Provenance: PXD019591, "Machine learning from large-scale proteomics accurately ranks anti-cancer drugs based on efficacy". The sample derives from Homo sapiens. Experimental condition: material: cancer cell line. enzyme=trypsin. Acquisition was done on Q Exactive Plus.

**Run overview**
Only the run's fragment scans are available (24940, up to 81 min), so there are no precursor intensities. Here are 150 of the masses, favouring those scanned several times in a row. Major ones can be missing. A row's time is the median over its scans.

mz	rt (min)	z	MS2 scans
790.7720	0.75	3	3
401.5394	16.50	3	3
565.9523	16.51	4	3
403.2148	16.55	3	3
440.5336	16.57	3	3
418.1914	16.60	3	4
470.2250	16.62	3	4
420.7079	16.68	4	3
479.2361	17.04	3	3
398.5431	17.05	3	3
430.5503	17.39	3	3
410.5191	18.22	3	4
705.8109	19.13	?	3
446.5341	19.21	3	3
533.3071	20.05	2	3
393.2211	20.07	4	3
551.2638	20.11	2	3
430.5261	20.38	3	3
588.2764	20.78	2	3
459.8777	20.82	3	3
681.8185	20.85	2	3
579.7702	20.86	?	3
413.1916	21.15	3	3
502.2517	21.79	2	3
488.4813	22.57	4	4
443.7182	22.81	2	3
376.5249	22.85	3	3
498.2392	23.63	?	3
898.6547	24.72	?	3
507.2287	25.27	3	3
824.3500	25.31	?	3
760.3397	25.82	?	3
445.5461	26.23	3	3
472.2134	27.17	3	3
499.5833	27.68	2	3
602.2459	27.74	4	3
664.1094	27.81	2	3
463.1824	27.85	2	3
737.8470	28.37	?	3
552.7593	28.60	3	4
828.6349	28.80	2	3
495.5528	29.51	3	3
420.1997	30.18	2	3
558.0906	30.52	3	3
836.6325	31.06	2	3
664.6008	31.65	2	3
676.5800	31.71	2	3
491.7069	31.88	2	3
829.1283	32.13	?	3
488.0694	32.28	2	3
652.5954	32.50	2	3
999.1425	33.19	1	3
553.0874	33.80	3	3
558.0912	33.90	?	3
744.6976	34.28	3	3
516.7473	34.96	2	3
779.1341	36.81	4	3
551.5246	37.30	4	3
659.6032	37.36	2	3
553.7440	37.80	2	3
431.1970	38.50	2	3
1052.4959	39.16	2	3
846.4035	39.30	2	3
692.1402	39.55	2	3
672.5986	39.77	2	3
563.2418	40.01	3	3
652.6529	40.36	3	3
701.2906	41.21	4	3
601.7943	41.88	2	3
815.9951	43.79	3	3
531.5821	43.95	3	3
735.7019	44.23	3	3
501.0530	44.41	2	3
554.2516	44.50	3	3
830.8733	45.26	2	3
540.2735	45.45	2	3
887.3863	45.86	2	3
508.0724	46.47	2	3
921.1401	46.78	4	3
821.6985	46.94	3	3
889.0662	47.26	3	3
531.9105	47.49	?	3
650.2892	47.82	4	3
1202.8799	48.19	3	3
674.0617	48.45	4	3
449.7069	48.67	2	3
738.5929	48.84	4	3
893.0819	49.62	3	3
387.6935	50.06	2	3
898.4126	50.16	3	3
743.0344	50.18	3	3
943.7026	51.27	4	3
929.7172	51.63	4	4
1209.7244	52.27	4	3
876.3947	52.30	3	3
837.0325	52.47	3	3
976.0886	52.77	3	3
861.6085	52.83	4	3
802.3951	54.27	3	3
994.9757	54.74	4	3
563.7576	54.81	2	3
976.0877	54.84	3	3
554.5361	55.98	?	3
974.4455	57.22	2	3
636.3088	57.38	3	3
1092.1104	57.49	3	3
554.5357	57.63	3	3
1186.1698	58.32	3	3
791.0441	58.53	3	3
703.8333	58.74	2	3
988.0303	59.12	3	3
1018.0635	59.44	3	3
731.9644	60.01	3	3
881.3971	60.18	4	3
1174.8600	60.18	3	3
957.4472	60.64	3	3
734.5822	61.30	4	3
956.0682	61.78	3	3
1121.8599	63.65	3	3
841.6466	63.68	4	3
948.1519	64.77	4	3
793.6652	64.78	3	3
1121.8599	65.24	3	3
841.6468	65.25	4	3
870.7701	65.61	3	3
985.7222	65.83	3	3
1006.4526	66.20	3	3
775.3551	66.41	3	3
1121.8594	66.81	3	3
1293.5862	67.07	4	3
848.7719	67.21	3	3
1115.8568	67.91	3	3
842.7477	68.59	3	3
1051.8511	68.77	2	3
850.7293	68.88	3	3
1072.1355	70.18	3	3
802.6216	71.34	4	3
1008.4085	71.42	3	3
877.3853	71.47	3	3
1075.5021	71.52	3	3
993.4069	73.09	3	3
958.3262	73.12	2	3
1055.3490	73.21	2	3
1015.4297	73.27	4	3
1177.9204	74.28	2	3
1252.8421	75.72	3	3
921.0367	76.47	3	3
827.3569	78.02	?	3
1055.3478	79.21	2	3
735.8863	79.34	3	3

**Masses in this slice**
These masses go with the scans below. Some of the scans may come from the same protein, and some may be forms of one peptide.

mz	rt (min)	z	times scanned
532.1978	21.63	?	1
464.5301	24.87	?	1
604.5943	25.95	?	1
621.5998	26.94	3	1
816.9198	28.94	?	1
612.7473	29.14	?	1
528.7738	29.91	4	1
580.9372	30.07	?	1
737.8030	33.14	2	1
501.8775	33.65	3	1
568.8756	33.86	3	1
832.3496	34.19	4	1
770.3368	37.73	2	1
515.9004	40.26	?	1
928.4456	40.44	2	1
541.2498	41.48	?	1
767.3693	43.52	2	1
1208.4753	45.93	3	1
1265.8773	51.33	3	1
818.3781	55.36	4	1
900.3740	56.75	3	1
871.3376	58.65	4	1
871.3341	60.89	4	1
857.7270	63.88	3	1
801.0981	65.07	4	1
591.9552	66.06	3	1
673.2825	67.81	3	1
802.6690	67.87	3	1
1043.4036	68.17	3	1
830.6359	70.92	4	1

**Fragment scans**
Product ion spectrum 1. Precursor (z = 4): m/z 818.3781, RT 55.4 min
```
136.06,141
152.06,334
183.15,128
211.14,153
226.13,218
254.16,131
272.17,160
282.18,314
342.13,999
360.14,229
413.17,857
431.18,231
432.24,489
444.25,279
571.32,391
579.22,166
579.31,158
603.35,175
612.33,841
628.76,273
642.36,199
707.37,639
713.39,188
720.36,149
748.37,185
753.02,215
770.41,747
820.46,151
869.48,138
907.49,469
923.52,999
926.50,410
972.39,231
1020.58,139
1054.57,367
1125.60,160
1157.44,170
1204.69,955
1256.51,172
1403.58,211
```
Ions assigned: y7 707.37, y4 432.24, y9 907.49, y5 579.31, y8 820.46, y10 1020.58
First choice: N[Deamidated]GDS[Phospho]QHSASSANVFPKESPTQISIGAFPSTK
Certainty: 45%
Runners-up: NGDS[Phospho]QHSASSAN[Deamidated]VFPKESPTQISIGAFPSTK 10%; anything else 45%
Source protein: Protein TASOR 2 (TASOR2, Q5VWN6), if the peptide is right

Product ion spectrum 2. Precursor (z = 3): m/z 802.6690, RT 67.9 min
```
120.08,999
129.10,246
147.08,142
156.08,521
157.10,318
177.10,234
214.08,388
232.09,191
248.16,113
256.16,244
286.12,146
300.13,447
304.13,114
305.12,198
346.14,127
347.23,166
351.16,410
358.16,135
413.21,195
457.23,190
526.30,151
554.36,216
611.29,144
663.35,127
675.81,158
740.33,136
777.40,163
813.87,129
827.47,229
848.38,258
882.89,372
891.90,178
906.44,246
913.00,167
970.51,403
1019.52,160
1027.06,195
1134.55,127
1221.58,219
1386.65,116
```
Ions assigned: immonium F 120.08, y1 156.08, y3 300.13, b3-18 214.08, y15-98(2+) 848.38, y8 906.44, y11 1221.58, y4 413.21, b3 232.09, y16-98(2+) 891.90, y7 777.40, y9 1019.52, y12(2+) 675.81, y5 526.30, y11(2+) 611.29, a2 147.08, y13(2+) 740.33, int(DIE) 358.16, y14(2+) 813.87, y10 1134.55, y6 663.35
First choice: SSGFFSS[Phospho]FEESDIENHLISGH
Certainty: 85%
Runners-up: SSGFFS[Phospho]SFEESDIENHLISGH 15%
Source protein: TBC1 domain family member 1 (TBC1D1, Q86TI0)

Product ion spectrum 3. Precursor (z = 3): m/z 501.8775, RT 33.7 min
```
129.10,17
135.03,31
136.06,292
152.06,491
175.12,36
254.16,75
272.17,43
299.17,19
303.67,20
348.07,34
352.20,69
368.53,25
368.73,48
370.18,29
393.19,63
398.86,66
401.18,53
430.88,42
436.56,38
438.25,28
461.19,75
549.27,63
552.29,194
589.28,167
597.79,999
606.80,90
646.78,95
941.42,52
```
Ions assigned: nothing assigned
First choice: unknown

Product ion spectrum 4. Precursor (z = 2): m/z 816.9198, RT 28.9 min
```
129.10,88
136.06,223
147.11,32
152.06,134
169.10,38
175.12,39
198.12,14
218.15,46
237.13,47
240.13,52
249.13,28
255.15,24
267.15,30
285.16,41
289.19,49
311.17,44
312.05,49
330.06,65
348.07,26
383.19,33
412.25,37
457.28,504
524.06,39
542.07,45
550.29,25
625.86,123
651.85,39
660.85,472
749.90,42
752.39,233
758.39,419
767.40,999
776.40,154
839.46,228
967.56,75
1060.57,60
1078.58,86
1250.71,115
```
Ions assigned: y5 457.28, y9 839.46, y13(2+) 625.86, y13 1250.71, y1-18 129.10, b11-98 1078.58, y10 967.56, int(PAA) 240.13, y3 289.19, y2 218.15, int(PAAA) 311.17, b3-98 285.16, int(PSVK) 412.25, int(PAVD) 383.19, y1 147.11, b2-18 198.12
First choice: KSS[Phospho]PSVKPAVDPAAAK
Certainty: 60%
Runners-up: KS[Phospho]SPSVKPAVDPAAAK 30%
Source protein: Anamorsin (CIAPIN1, Q6FI81)

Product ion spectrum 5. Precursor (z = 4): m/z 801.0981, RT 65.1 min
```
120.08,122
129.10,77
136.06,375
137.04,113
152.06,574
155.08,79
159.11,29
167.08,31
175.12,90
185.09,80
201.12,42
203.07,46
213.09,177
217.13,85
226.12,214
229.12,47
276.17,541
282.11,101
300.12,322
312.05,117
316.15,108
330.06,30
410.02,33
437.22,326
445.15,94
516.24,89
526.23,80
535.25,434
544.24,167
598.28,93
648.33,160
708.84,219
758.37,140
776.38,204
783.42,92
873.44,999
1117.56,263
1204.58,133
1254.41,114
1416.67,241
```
Ions assigned: y9 873.44, y2 276.17, y5 535.25, y9(2+) 437.22, int(PDS) 300.12, y11 1117.56, y14 1416.67, y14(2+) 708.84, int(PQ) 226.12, y8 776.38, int(PD) 213.09, int(PDSPF) 544.24, y6 648.33, y15(2+) 758.37, y12 1204.58, immonium F 120.08, b11-18 1254.41, int(SDI) 316.15, int(PDS-18) 282.11, b4-98 445.15, y1 175.12, int(SP) 185.09, int(PG) 155.08, int(DI) 229.12, int(DS) 203.07, int(DI-28) 201.12, int(SP-18) 167.08
First choice: TC[Carbamidomethyl]NS[Phospho]PQNSTDSVSDIVPDSPFPGALGSDTR
Certainty: 65%
Runners-up: T[Phospho]C[Carbamidomethyl]NSPQNSTDSVSDIVPDSPFPGALGSDTR 10%; TC[Carbamidomethyl]NSPQNS[Phospho]TDSVSDIVPDSPFPGALGSDTR 5%; anything else 20%
Source protein: Ubiquitin carboxyl-terminal hydrolase 10 (USP10, Q14694), if the peptide is right

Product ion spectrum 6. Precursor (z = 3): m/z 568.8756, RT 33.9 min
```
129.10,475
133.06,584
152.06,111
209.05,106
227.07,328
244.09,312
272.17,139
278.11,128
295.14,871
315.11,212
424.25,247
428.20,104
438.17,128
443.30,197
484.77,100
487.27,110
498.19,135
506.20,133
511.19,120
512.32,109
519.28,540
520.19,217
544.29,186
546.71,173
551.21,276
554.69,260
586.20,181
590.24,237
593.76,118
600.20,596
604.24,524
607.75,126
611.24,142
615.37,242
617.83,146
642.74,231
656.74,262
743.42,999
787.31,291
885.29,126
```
Ions assigned: b11(2+) 600.20, y1 133.06, y2-18 244.09, b8-98 787.31, b11-98(2+) 551.21, b12(2+) 656.74, b10(2+) 520.19, int(PGC[Carbamidomethyl]) 315.11, b5-98 438.17, b8 885.29, b12-98(2+) 607.75, b10-18(2+) 511.19, int(PGC[Carbamidomethyl]L) 428.20
First choice: GSSHS[Phospho]PDHPGC[Carbamidomethyl]LMEN
Certainty: 65%
Runners-up: GSS[Phospho]HSPDHPGC[Carbamidomethyl]LMEN 10%; GS[Phospho]SHSPDHPGC[Carbamidomethyl]LMEN 10%
Source protein: Snurportin-1 (SNUPN, O95149)

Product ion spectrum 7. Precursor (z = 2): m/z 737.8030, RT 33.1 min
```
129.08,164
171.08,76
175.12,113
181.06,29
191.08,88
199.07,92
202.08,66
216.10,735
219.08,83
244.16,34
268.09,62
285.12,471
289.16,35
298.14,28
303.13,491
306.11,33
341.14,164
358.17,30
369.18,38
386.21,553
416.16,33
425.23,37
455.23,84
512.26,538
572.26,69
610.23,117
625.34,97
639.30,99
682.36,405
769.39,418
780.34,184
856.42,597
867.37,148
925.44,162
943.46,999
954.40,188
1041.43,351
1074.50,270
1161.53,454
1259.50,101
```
Ions assigned: y10-98 943.46, b2 216.10, y9-98 856.42, y3 386.21, y5-98 512.26, b3 303.13, b3-18 285.12, y12-98 1161.53, y8-98 769.39, y7-98 682.36, y10 1041.43, y11-98 1074.50, y9 954.40, y7 780.34, y8 867.37, y5 610.23, y1 175.12, y12 1259.50, y6-98 625.34, b2-17 199.07, int(SM-28) 191.08, y4-98 455.23, int(SM) 219.08, int(NS) 202.08, y3-17 369.18, y2 289.16, int(SMS) 306.11, b4-18 416.16
First choice: TNSMSSSGLGS[Phospho]PNR
Certainty: 99%
Runners-up: none
Source protein: CCR4-NOT transcription complex subunit 2 (CNOT2, Q9NZN8)

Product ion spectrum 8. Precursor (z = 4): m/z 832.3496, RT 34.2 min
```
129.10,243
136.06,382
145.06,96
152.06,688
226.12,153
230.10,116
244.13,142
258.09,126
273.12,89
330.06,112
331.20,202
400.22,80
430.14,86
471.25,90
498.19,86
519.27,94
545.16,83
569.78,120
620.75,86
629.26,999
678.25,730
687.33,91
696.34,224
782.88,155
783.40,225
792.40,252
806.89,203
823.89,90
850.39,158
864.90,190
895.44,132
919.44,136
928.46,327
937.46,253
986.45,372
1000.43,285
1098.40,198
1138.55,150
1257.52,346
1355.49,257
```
Ions assigned: y12-98(2+) 629.26, y12(2+) 678.25, b19(2+) 986.45, y12-98 1257.52, y10-98 1000.43, y12 1355.49, b19-98(2+) 937.46, y1-18 129.10, b14-98(2+) 696.34, y3 331.20, y10 1098.40, b16(2+) 850.39, b2-18 226.12, b11 1138.55, b2 244.13, int(PC[Carbamidomethyl]) 258.09, b11(2+) 569.78, int(PC[Carbamidomethyl]-28) 230.10, int(SG) 145.06, y5-98 471.25, int(SGQ) 273.12, int(PC[Carbamidomethyl]GD) 430.14, y4 498.19, int(PC[Carbamidomethyl]GDD) 545.16, y4-98 400.22
First choice: KDPAFGGKHEAPSS[Phospho]PISGQPC[Carbamidomethyl]GDDQNAS[Phospho]PSK
Certainty: 75%
Runners-up: KDPAFGGKHEAPS[Phospho]SPISGQPC[Carbamidomethyl]GDDQNAS[Phospho]PSK 10%
Source protein: Nuclear receptor corepressor 1 (NCOR1, O75376)

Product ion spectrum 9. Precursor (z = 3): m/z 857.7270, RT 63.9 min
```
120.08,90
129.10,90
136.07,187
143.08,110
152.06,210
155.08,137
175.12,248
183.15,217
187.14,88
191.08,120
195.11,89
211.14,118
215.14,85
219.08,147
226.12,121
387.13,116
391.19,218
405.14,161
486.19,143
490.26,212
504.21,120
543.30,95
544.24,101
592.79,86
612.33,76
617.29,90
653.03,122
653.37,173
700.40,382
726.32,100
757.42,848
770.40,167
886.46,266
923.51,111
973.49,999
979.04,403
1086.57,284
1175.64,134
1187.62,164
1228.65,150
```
Ions assigned: y9 973.49, y7 757.42, y6 700.40, y10 1086.57, y8 886.46, y1 175.12, y3 391.19, int(PI-28) 183.15, y4 490.26, y11 1187.62, b4 405.14, b2 219.08, int(GP) 155.08, a2 191.08, b5 504.21, int(PI) 211.14, b4-18 387.13, b6 617.29, int(LT-28) 187.14, int(LT) 215.14
First choice: SMADVLGDGGNS[Phospho]SLTISEGPIVSER
Certainty: 50%
Runners-up: SMADVLGDGGNSS[Phospho]LTISEGPIVSER 50%
Source protein: Protein ELYS (AHCTF1, Q8WYP5)

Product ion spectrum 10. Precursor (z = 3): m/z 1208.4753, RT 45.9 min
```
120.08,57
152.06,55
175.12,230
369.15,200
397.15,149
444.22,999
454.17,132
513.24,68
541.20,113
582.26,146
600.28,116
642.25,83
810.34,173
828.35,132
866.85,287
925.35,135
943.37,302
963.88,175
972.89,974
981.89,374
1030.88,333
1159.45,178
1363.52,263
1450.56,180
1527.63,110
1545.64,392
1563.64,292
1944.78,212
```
Ions assigned: y4 444.22, b16-18 1545.64, y19-98(2+) 981.89, y19(2+) 1030.88, b10 943.37, b16 1563.64, b14 1363.52, y1 175.12, a4 369.15, b15 1450.56, b12 1159.45, b9-18 810.34, b4 397.15, b5 454.17, b9 828.35, y6-98 600.28, b6 541.20, b7 642.25, y5-98 513.24, immonium F 120.08
First choice: DSGHGSTSVDSEGFSIPDTGSHC[Carbamidomethyl]SSEYAASS[Phospho]PGDR
Certainty: 85%
Runners-up: anything else 15%
Source protein: Mismatch repair endonuclease PMS2 (PMS2, P54278)

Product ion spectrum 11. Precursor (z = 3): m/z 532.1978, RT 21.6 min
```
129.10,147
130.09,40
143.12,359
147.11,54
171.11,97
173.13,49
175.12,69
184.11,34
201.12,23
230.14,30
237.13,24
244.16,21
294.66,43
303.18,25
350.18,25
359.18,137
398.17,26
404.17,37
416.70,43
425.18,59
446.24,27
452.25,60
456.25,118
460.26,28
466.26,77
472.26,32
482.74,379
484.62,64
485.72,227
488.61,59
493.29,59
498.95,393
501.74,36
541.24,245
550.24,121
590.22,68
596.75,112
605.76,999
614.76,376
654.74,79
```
Ions assigned: a2 143.12, y5(2+) 359.18, b2 171.11, y1 175.12, y4(2+) 294.66, y6(2+) 416.70, y3(2+) 230.14, y2 303.18, y5-18(2+) 350.18
First choice: AVEES[Phospho]S[Phospho]DEERQR
Certainty: 99%
Runners-up: none
Source protein: HIRA-interacting protein 3 (HIRIP3, Q9BW71)

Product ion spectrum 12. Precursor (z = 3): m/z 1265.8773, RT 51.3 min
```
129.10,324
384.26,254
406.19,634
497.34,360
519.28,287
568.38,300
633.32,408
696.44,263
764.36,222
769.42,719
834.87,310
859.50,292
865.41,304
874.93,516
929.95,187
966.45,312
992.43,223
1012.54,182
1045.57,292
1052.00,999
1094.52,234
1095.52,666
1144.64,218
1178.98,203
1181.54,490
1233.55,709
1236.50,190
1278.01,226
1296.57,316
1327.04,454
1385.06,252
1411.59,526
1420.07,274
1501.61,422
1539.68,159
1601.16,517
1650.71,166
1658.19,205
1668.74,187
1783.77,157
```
Ions assigned: y20(2+) 1052.00, y7 769.42, y21(2+) 1095.52, y17(2+) 874.93, y18-18(2+) 929.95, y10 1012.54
First choice: VADS[Phospho]SSFDEDSSDALSPEQPASHESQGSVPSPLEAR
Certainty: 15%
Runners-up: VADSS[Phospho]SFDEDSSDALSPEQPASHESQGSVPSPLEAR 10%; VADSSS[Phospho]FDEDSSDALSPEQPASHESQGSVPSPLEAR 10%; VADSSSFDEDSS[Phospho]DALSPEQPASHESQGSVPSPLEAR 10%; anything else 55%
Source protein: Myocardin-related transcription factor A (MRTFA, Q969V6), if the peptide is right

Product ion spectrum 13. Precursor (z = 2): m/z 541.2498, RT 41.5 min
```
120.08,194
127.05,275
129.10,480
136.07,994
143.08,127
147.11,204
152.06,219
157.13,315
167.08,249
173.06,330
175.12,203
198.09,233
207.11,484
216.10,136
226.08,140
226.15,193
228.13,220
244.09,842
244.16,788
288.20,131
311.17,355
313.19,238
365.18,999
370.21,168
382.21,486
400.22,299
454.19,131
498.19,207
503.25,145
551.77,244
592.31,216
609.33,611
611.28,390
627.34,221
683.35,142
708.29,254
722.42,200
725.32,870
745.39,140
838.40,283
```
Ions assigned: y6 725.32, b3 244.09, y2 244.16, y1-18 129.10, y5 611.28, b2 173.06, y4-98 400.22, y7 838.40, y6-17 708.29, y3-98 313.19, y6-98 627.34, y4 498.19, y1 147.11, y2-18 226.15, b3-18 226.08, a3 216.10, b5-17 454.19
First choice: GDALNLSS[Phospho]PK
Certainty: 98%
Runners-up: none
Source protein: Zinc finger and SCAN domain-containing protein 5A (ZSCAN5A, Q9BUG6) (or a close relative)

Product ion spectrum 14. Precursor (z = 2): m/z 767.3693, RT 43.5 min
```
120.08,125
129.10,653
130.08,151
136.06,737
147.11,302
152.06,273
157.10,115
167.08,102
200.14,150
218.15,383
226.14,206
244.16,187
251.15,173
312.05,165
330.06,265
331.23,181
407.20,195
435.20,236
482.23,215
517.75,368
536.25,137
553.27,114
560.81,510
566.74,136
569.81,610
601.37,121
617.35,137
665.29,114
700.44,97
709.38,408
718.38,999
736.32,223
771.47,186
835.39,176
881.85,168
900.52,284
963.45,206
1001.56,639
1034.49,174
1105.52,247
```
Ions assigned: parent-98(2+) 718.38, y1-18 129.10, y10 1001.56, y11(2+) 569.81, y11-18(2+) 560.81, y2 218.15, b10-98(2+) 517.75, y1 147.11, y9 900.52, b11-98 1105.52, b4-98 435.20, b7-98 736.32, b9-98(2+) 482.23, b9-98 963.45, y8 771.47, y3 331.23, b8-98 835.39, b10-98 1034.49, int(IH) 251.15, y1-17 130.08, y2-18 200.14, b5-98 536.25, y12-18(2+) 617.35, b10(2+) 566.74, y6 601.37, b11-98(2+) 553.27, b6-98 665.29, y7 700.44
First choice: S[Phospho]DIHTEAVQAALAK
Certainty: 99%
Runners-up: none
Source protein: Disco-interacting protein 2 homolog B (DIP2B, Q9P265)

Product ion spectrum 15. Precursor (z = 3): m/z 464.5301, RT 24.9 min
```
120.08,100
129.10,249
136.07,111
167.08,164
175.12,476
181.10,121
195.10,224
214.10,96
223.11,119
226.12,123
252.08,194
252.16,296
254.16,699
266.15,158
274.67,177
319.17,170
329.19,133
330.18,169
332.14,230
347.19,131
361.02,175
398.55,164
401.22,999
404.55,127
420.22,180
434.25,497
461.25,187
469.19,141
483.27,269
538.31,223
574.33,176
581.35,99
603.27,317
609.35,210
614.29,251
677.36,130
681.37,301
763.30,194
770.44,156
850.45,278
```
Ions assigned: y3 401.22, b2 254.16, b4-98 434.25, y1 175.12, y5 603.27, y6 763.30, b5-98(2+) 266.15
First choice: RPPT[Phospho]PC[Carbamidomethyl]SDPER
Certainty: 99%
Runners-up: none
Source protein: HIRA-interacting protein 3 (HIRIP3, Q9BW71)

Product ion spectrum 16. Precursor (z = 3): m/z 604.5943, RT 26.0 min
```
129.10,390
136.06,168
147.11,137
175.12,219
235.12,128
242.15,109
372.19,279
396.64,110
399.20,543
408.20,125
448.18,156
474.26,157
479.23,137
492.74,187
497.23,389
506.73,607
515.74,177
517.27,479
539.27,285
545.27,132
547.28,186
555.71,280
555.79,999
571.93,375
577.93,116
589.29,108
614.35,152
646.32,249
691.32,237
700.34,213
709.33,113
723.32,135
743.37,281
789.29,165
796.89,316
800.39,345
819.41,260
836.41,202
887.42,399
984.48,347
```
Ions assigned: y9 887.42, parent-98(3+) 571.93, y10 984.48, y8 800.39, y7 743.37, y7(2+) 372.19, y6 646.32, y1 175.12, y10(2+) 492.74, y4 474.26, b2 235.12, y5 589.29
First choice: HPS[Phospho]HSTTPSGPGDEVAR
Certainty: 40%
Runners-up: HPSHS[Phospho]TTPSGPGDEVAR 30%; HPSHSTT[Phospho]PSGPGDEVAR 20%; HPSHST[Phospho]TPSGPGDEVAR 10%
Source protein: Arfaptin-2 (ARFIP2, P53365)

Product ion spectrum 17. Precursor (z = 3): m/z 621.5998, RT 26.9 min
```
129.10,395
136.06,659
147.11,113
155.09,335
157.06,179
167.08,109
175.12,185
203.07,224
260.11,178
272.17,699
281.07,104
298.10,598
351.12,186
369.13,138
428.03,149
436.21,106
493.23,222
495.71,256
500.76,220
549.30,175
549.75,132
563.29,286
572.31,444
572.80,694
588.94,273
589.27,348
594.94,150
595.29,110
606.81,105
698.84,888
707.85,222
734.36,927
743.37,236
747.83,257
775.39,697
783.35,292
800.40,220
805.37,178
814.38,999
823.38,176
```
Ions assigned: y15-98(2+) 814.38, y14-98(2+) 734.36, y13-98(2+) 698.84, y7 775.39, b2 298.10, parent-98(3+) iso1 589.27, y14(2+) 783.35, parent-98(3+) 588.94, y13(2+) 747.83, b9-98(2+) 495.71, y9-98(2+) 500.76, b3-18 351.12, y1 175.12, y5 549.30, b3 369.13, y9(2+) 549.75, y4 436.21, y11-98(2+) 606.81
First choice: HC[Carbamidomethyl]APSPDRS[Phospho]PELSSSR
Certainty: 99%
Runners-up: none
Source protein: RNA-binding protein 15 (RBM15, Q96T37)

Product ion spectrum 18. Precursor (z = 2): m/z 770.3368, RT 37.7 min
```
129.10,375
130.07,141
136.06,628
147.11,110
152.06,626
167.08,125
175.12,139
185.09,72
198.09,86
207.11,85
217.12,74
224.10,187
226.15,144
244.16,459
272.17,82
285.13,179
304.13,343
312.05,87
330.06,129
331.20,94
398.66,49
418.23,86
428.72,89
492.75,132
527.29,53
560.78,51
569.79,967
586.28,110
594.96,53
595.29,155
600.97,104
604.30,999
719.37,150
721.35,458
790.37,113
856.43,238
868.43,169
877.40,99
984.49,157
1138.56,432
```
Ions assigned: y13-98(2+) 604.30, y12(2+) 569.79, y2 244.16, parent-98(2+) 721.35, y12 1138.56, y1-18 129.10, b3-98 304.13, y8 856.43, y10 984.49, y7 719.37, y10(2+) 492.75, int(SP-18) 167.08, y1 147.11, y3 331.20, y8(2+) 428.72, a2 207.11, int(SP) 185.09, y12-18(2+) 560.78
First choice: AYS[Phospho]PGGAHGMLSSPK
Certainty: 99%
Runners-up: none
Source protein: AT-rich interactive domain-containing protein 3A (ARID3A, Q99856)

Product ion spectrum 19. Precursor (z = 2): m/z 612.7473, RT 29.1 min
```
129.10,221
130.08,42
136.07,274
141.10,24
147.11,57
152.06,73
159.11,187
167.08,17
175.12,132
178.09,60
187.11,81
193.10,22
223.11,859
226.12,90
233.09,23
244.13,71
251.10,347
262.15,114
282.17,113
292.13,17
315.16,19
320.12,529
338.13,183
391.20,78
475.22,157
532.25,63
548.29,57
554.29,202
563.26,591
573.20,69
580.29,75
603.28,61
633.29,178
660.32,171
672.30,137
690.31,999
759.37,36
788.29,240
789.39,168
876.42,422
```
Ions assigned: y8-98 690.31, a2 223.11, b3-18 320.12, y10-98 876.42, b2 251.10, y8 788.29, int(SV-28) 159.11, b3 338.13, y7-98 633.29, y5-98 475.22, y1 175.12, y2 262.15, int(SV) 187.11, y5 573.20, b2-18 233.09, int(SVGA) 315.16
First choice: SYSVGASGSS[Phospho]SR
Certainty: 55%
Runners-up: SYSVGASGS[Phospho]SSR 35%; SYSVGASGSSS[Phospho]R 5%
Source protein: Cleavage and polyadenylation specificity factor subunit 7 (CPSF7, Q8N684)

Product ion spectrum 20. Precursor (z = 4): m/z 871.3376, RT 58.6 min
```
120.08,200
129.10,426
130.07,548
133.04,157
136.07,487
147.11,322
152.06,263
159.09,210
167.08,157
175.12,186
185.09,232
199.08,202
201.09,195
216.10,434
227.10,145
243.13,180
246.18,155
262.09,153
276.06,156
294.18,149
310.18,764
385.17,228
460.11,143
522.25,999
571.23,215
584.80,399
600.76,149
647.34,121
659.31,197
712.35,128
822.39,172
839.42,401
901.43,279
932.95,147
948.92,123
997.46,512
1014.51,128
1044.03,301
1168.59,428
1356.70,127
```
Ions assigned: y4 522.25, y2 310.18, y18-98(2+) 997.46, int(NT) 216.10, y10 1168.59, y1-18 129.10, y10(2+) 584.80, y1 147.11, y7 901.43, int(PSAE) 385.17, int(PSAEAD) 571.23, y5 659.31, int(LE) 243.13, a1 133.04, b2 276.06, b4-98 460.11, y8 1014.51, y12-98(2+) 712.35
First choice: C[Carbamidomethyl]DDS[Phospho]PRT[Phospho]PSNTPSAEADWS[Phospho]PGLELHPDYK
Certainty: 35%
Runners-up: C[Carbamidomethyl]DDS[Phospho]PRTPSNT[Phospho]PSAEADWS[Phospho]PGLELHPDYK 30%; C[Carbamidomethyl]DDS[Phospho]PRTPS[Phospho]NTPSAEADWS[Phospho]PGLELHPDYK 15%; anything else 20%
Source protein: Deoxynucleoside triphosphate triphosphohydrolase SAMHD1 (SAMHD1, Q9Y3Z3), if the peptide is right

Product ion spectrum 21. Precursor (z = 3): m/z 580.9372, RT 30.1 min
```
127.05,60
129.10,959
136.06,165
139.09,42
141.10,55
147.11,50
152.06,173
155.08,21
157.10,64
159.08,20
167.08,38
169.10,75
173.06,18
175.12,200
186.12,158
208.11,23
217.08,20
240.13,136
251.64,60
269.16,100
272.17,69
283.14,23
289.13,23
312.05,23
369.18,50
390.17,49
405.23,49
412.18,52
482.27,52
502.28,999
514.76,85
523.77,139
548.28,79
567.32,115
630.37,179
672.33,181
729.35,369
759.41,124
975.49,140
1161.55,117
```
Ions assigned: y4 502.28, y13-98(2+) 729.35, y1 175.12, y12-98(2+) 672.33, y5 630.37, b2 186.12, y8 975.49, y9(2+) 523.77, y6 759.41, y10 1161.55, y9-18(2+) 514.76, parent-98(3+) 548.28, b2-17 169.10, a3 272.17, y4(2+) 251.64, b5-98 482.27, b4-98 369.18, y3 405.23, b3-17 283.14, y2-17 289.13, int(SE) 217.08, int(AS) 159.08
First choice: GKNS[Phospho]IDASEEKPVMR
Certainty: 99%
Runners-up: none
Source protein: Lymphoid-specific helicase (HELLS, Q9NRZ9)

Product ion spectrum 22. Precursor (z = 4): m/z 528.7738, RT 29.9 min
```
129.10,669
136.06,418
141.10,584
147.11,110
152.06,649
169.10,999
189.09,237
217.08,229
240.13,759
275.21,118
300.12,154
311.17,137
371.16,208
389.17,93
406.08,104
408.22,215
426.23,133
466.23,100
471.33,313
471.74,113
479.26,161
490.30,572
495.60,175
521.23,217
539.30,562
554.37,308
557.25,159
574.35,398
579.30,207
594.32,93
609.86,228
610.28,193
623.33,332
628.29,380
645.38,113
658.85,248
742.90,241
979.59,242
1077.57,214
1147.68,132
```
Ions assigned: int(AP) 169.10, int(APA) 240.13, y1-18 129.10, int(AP-28) 141.10, y9-98(2+) 490.30, y11-98(2+) 574.35, b7 628.29, y11(2+) 623.33, y4 471.33, y5-98 554.37, y12(2+) 658.85, y9-98 979.59, y14(2+) 742.90, a2 189.09, b2 217.08, y12-98(2+) 609.86, int(PAAPA) 408.22, y9 1077.57, b4-18 371.16, b7-18 610.28, y14(3+) 495.60, int(PAAPAA) 479.26, b6 557.25, b3-18 300.12, int(APAA) 311.17, int(PAEK) 426.23, y11-98 1147.68, y2 275.21, y13-98(2+) 645.38, y1 147.11, int(PAPAE) 466.23, int(PAPAEK) 594.32, b4 389.17
First choice: SETAPAAPAAPAPAEKT[Phospho]PVKK
Certainty: 99%
Runners-up: none
Source protein: Histone H1.4 (H1-4, P10412)

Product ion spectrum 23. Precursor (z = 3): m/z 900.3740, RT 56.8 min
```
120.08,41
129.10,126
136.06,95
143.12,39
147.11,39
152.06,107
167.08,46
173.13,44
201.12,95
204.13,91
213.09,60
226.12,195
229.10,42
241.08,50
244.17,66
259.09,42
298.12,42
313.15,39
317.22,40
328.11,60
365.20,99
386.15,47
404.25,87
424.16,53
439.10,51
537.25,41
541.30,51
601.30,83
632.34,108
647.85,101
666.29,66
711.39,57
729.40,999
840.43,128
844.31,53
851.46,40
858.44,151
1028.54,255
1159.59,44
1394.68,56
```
Ions assigned: y7 729.40, y10 1028.54, int(PQ) 226.12, y8 858.44, y8-18 840.43, y1-18 129.10, y6 632.34, y7(2+) 365.20, y2 204.13, y4 404.25, b3-18 328.11, y7-18 711.39, b2-18 241.08, int(PQC[Carbamidomethyl]) 386.15, y11 1159.59, b2 259.09, int(PM) 229.10, y3 317.22, y1 147.11, int(SPQ) 313.15
First choice: EESPQC[Carbamidomethyl]SENQSS[Phospho]PMGLEPPMSLGK
Certainty: 40%
Runners-up: EES[Phospho]PQC[Carbamidomethyl]SENQSSPMGLEPPMSLGK 30%; EESPQC[Carbamidomethyl]SENQS[Phospho]SPMGLEPPMSLGK 10%; EESPQC[Carbamidomethyl]S[Phospho]ENQSSPMGLEPPMSLGK 5%
Source protein: Isoform 3 of Ligand-dependent corepressor (LCOR, Q96JN0-3)

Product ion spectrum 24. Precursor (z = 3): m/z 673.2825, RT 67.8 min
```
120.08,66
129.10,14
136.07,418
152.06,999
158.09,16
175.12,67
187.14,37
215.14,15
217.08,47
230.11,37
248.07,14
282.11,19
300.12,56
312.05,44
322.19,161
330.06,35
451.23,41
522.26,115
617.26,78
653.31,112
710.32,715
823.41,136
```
Ions assigned: y6 710.32, y2 322.19, y7 823.41, y4 522.26, y5 653.31, b6-98 617.26, y1 175.12, immonium F 120.08, int(TD) 217.08, y3 451.23, int(TL-28) 187.14, b2 230.11, y1-17 158.09, int(TL) 215.14
First choice: TQS[Phospho]GNFYTDTLGMAEFR
Certainty: 65%
Runners-up: TQSGNFYT[Phospho]DTLGMAEFR 15%; TQSGNFY[Phospho]TDTLGMAEFR 5%; T[Phospho]QSGNFYTDTLGMAEFR 5%
Source protein: Liprin-beta-2 (PPFIBP2, Q8ND30)

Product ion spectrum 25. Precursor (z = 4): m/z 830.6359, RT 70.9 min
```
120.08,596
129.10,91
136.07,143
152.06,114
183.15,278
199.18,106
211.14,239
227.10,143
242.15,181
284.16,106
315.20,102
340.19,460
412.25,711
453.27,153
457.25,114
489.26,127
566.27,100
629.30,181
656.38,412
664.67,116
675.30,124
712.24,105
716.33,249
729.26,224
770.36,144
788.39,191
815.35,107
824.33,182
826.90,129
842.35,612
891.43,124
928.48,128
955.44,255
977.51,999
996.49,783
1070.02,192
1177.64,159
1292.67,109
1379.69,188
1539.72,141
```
Ions assigned: y9 977.51, y18(2+) 996.49, y4 412.25, b8-98 842.35, immonium F 120.08, int(PLE) 340.19, y6 656.38, int(PL-28) 183.15, b9-98 955.44, int(PL) 211.14, b7-98 729.26, y19(2+) 1070.02, y13 1379.69, int(LQ) 242.15, y11 1177.64, int(PLEL) 453.27, y14(2+) 770.36, y14 1539.72, y15(2+) 826.90, y9(2+) 489.26, y16(2+) 891.43, y18(3+) 664.67, y12 1292.67, y3 315.20, int(PSHPF) 566.27, y1-18 129.10
First choice: AS[Phospho]TDNEELLQFPLELC[Carbamidomethyl]SDSLPSHPFPPAK
Certainty: 65%
Runners-up: AST[Phospho]DNEELLQFPLELC[Carbamidomethyl]SDSLPSHPFPPAK 30%
Source protein: C2 domain-containing protein 5 (C2CD5, Q86YS7)

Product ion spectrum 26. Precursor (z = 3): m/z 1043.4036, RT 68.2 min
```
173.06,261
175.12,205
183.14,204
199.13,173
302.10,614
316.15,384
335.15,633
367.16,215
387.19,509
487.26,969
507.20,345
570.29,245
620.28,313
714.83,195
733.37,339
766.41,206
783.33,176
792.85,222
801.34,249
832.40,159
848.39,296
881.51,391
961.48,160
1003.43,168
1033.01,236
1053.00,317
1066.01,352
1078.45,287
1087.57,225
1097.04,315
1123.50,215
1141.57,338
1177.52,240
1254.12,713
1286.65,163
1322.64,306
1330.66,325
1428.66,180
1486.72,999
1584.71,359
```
Ions assigned: y2 335.15, b3 302.10, y4 507.20, y6 733.37, y5 620.28, y7 848.39, b2 173.06, y1 175.12, y8 961.48
First choice: DGEVGVNSDMHYELS[Phospho]GDS[Phospho]DLDLLGDC[Carbamidomethyl]R
Certainty: 35%
Runners-up: DGEVGVNS[Phospho]DMHYELS[Phospho]GDSDLDLLGDC[Carbamidomethyl]R 15%; DGEVGVNS[Phospho]DMHYELSGDS[Phospho]DLDLLGDC[Carbamidomethyl]R 15%; DGEVGVNSDMHY[Phospho]ELSGDS[Phospho]DLDLLGDC[Carbamidomethyl]R 10%; anything else 25%
Source protein: Protein TASOR 2 (TASOR2, Q5VWN6), if the peptide is right

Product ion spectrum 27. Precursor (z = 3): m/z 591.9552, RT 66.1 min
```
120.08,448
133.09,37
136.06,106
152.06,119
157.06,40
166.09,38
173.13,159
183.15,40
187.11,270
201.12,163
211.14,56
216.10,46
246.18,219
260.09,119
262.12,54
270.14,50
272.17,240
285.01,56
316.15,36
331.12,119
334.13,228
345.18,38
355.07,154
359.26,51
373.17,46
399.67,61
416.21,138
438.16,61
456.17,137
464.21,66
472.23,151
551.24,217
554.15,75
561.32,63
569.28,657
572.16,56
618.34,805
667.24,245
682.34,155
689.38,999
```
Ions assigned: y7 689.38, y6 618.34, y2 246.18, int(AGSD) 331.12, int(GSD) 260.09, b5-18 554.15, y5 561.32, b5 572.16, y3 359.26, int(AGS) 216.10, int(GSDI) 373.17, b2-98 157.06, int(SDI) 316.15
First choice: S[Phospho]SSETILSSLAGSDIVK
Certainty: 40%
Runners-up: SS[Phospho]SETILSSLAGSDIVK 30%; SSS[Phospho]ETILSSLAGSDIVK 15%; anything else 15%
Source protein: Cerebellar degeneration-related protein 2 (CDR2, Q01850)

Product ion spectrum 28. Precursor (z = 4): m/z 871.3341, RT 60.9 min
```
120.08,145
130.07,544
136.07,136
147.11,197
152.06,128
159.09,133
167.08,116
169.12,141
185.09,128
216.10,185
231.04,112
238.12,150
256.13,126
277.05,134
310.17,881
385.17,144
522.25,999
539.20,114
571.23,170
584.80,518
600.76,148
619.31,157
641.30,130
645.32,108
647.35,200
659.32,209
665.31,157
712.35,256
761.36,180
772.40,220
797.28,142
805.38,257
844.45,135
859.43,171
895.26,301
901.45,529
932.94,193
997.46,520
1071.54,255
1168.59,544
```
Ions assigned: y4 522.25, y2 310.17, y10 1168.59, y18-98(2+) 997.46, y10(2+) 584.80, b7-17 895.26, y14-98(2+) 805.38, y12-98(2+) 712.35, y9 1071.54, y6 772.40, y5 659.32, int(PGLELH) 647.35, y1 147.11, int(PSAEAD) 571.23, y11-98(2+) 619.31, int(PSA-18) 238.12, int(PSAE) 385.17, immonium W 159.09, y5-18 641.30, int(PS) 185.09, int(PSA) 256.13, int(PS-18) 167.08
First choice: C[Carbamidomethyl]DDS[Phospho]PRTPSNT[Phospho]PSAEADWS[Phospho]PGLELHPDYK
Certainty: 30%
Runners-up: C[Carbamidomethyl]DDS[Phospho]PRT[Phospho]PSNTPSAEADWS[Phospho]PGLELHPDYK 20%; C[Carbamidomethyl]DDS[Phospho]PRTPS[Phospho]NTPSAEADWS[Phospho]PGLELHPDYK 15%; C[Carbamidomethyl]DDSPRT[Phospho]PSNT[Phospho]PSAEADWS[Phospho]PGLELHPDYK 10%; anything else 25%
Source protein: Deoxynucleoside triphosphate triphosphohydrolase SAMHD1 (SAMHD1, Q9Y3Z3), if the peptide is right

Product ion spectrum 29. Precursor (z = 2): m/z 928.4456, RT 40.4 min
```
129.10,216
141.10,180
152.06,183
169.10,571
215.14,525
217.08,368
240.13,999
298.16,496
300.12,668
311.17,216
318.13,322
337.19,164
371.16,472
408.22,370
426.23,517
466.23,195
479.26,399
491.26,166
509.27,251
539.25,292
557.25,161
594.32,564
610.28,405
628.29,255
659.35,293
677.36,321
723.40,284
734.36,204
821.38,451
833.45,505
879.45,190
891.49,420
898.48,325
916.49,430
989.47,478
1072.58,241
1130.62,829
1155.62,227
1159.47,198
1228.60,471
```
Against scan 22, the neutral mass is about 256.19 Da lighter. Recurring here: scan 22's b2, b6 and b7. Shifted by that mass: scan 22's y4 to 215.14 (y2 here), y9 to 821.38 (y7 here).
Ions assigned: int(APA) 240.13, y12-98 1130.62, b3-18 300.12, int(AP) 169.10, int(PAPAEK) 594.32, y2 215.14, int(PAEK) 426.23, y9 989.47, b4-18 371.16, y12 1228.60, y7 821.38, y9-98 891.49, b7-18 610.28, int(PAAPAA) 479.26, int(PAAPA) 408.22, b2 217.08, b3 318.13, b6-18 539.25, y7-98 723.40, b7 628.29, int(APAA) 311.17, y15(2+) 734.36, int(PAPAE) 466.23, parent-98(2+) 879.45, int(AP-28) 141.10, int(PAAP) 337.19, b6 557.25
First choice: SETAPAAPAAPAPAEKT[Phospho]PV
Certainty: 90%
Runners-up: none
Source protein: Histone H1.4 (H1-4, P10412)

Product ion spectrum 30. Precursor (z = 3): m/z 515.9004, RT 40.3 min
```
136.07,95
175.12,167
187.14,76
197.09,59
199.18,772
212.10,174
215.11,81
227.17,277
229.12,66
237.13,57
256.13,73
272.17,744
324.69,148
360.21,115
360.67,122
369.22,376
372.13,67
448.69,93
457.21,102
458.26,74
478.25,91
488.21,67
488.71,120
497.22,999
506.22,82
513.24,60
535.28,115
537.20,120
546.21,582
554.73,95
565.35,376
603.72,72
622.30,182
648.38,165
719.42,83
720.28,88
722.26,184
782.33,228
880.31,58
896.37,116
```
Ions assigned: y9-98(2+) 497.22, a2 199.18, y2 272.17, y9(2+) 546.21, b2 227.17, y7-98 782.33, y6-98 622.30, int(PN) 212.10, y1 175.12, y9-18(2+) 537.20, y8-98 896.37, y5-98 535.28, y10-98(2+) 554.73, y8-98(2+) 448.69, y4-98 478.25, y6 720.28, y10(2+) 603.72, int(PNC[Carbamidomethyl]) 372.13, int(ID) 229.12, y7 880.31
First choice: LLIDPNC[Carbamidomethyl]SGHS[Phospho]PR
Certainty: 98%
Runners-up: none
Source protein: Microprocessor complex subunit DGCR8 (DGCR8, Q8WYQ5)

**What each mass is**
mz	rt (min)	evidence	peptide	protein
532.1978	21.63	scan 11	AVEES[Phospho]S[Phospho]DEERQR	HIRIP3
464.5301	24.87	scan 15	RPPT[Phospho]PC[Carbamidomethyl]SDPER	HIRIP3
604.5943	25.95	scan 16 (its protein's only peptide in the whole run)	HPS[Phospho]HSTTPSGPGDEVAR (site uncertain)	ARFIP2 (rests on one peptide)
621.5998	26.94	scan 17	HC[Carbamidomethyl]APSPDRS[Phospho]PELSSSR	RBM15
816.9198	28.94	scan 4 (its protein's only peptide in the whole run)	KSS[Phospho]PSVKPAVDPAAAK (site uncertain)	CIAPIN1 (rests on one peptide)
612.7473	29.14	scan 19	SYSVGASGSS[Phospho]SR (site uncertain)	CPSF7
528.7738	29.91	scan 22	SETAPAAPAAPAPAEKT[Phospho]PVKK	H1-4
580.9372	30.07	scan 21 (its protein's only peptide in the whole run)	GKNS[Phospho]IDASEEKPVMR	HELLS (rests on one peptide)
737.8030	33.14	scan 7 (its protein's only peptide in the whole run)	TNSMSSSGLGS[Phospho]PNR	CNOT2 (rests on one peptide)
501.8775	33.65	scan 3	unknown	-
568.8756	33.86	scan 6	GSSHS[Phospho]PDHPGC[Carbamidomethyl]LMEN (site uncertain)	SNUPN
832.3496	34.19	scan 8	KDPAFGGKHEAPSS[Phospho]PISGQPC[Carbamidomethyl]GDDQNAS[Phospho]PSK (site uncertain)	NCOR1
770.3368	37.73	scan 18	AYS[Phospho]PGGAHGMLSSPK	ARID3A
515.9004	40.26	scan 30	LLIDPNC[Carbamidomethyl]SGHS[Phospho]PR	DGCR8
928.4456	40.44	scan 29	SETAPAAPAAPAPAEKT[Phospho]PV	H1-4
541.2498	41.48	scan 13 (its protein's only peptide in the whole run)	GDALNLSS[Phospho]PK	ZSCAN5A (or a close relative) (rests on one peptide)
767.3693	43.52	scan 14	S[Phospho]DIHTEAVQAALAK	DIP2B
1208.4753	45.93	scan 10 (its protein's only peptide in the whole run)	DSGHGSTSVDSEGFSIPDTGSHC[Carbamidomethyl]SSEYAASS[Phospho]PGDR	PMS2 (rests on one peptide)
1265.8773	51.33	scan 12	VADS[Phospho]SSFDEDSSDALSPEQPASHESQGSVPSPLEAR (only a guess)	MRTFA, if the peptide is right
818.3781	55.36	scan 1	N[Deamidated]GDS[Phospho]QHSASSANVFPKESPTQISIGAFPSTK (only a guess)	TASOR2, if the peptide is right
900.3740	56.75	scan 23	EESPQC[Carbamidomethyl]SENQSS[Phospho]PMGLEPPMSLGK (site uncertain)	LCOR
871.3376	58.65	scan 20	C[Carbamidomethyl]DDS[Phospho]PRT[Phospho]PSNTPSAEADWS[Phospho]PGLELHPDYK (only a guess)	SAMHD1, if the peptide is right
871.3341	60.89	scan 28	C[Carbamidomethyl]DDS[Phospho]PRTPSNT[Phospho]PSAEADWS[Phospho]PGLELHPDYK (only a guess)	SAMHD1, if the peptide is right
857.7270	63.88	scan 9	SMADVLGDGGNS[Phospho]SLTISEGPIVSER (site uncertain)	AHCTF1
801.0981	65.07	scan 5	TC[Carbamidomethyl]NS[Phospho]PQNSTDSVSDIVPDSPFPGALGSDTR (uncertain)	USP10, if the peptide is right
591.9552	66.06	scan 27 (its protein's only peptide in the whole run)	S[Phospho]SSETILSSLAGSDIVK (site uncertain)	CDR2 (rests on one peptide)
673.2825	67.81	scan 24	TQS[Phospho]GNFYTDTLGMAEFR (site uncertain)	PPFIBP2
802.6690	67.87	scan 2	SSGFFSS[Phospho]FEESDIENHLISGH (site uncertain)	TBC1D1
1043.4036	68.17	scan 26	DGEVGVNSDMHYELS[Phospho]GDS[Phospho]DLDLLGDC[Carbamidomethyl]R (only a guess)	TASOR2, if the peptide is right
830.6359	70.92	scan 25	AS[Phospho]TDNEELLQFPLELC[Carbamidomethyl]SDSLPSHPFPPAK (site uncertain)	C2CD5

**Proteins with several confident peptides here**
- Scans 11 and 15: 2 peptides of HIRA-interacting protein 3 (HIRIP3, Q9BW71). These scans cover residues 81-91 and 138-149 of its 556 residues.
- Scans 22 and 29: 2 peptides of Histone H1.4 (H1-4, P10412). These scans cover residues 2-22 of its 219 residues.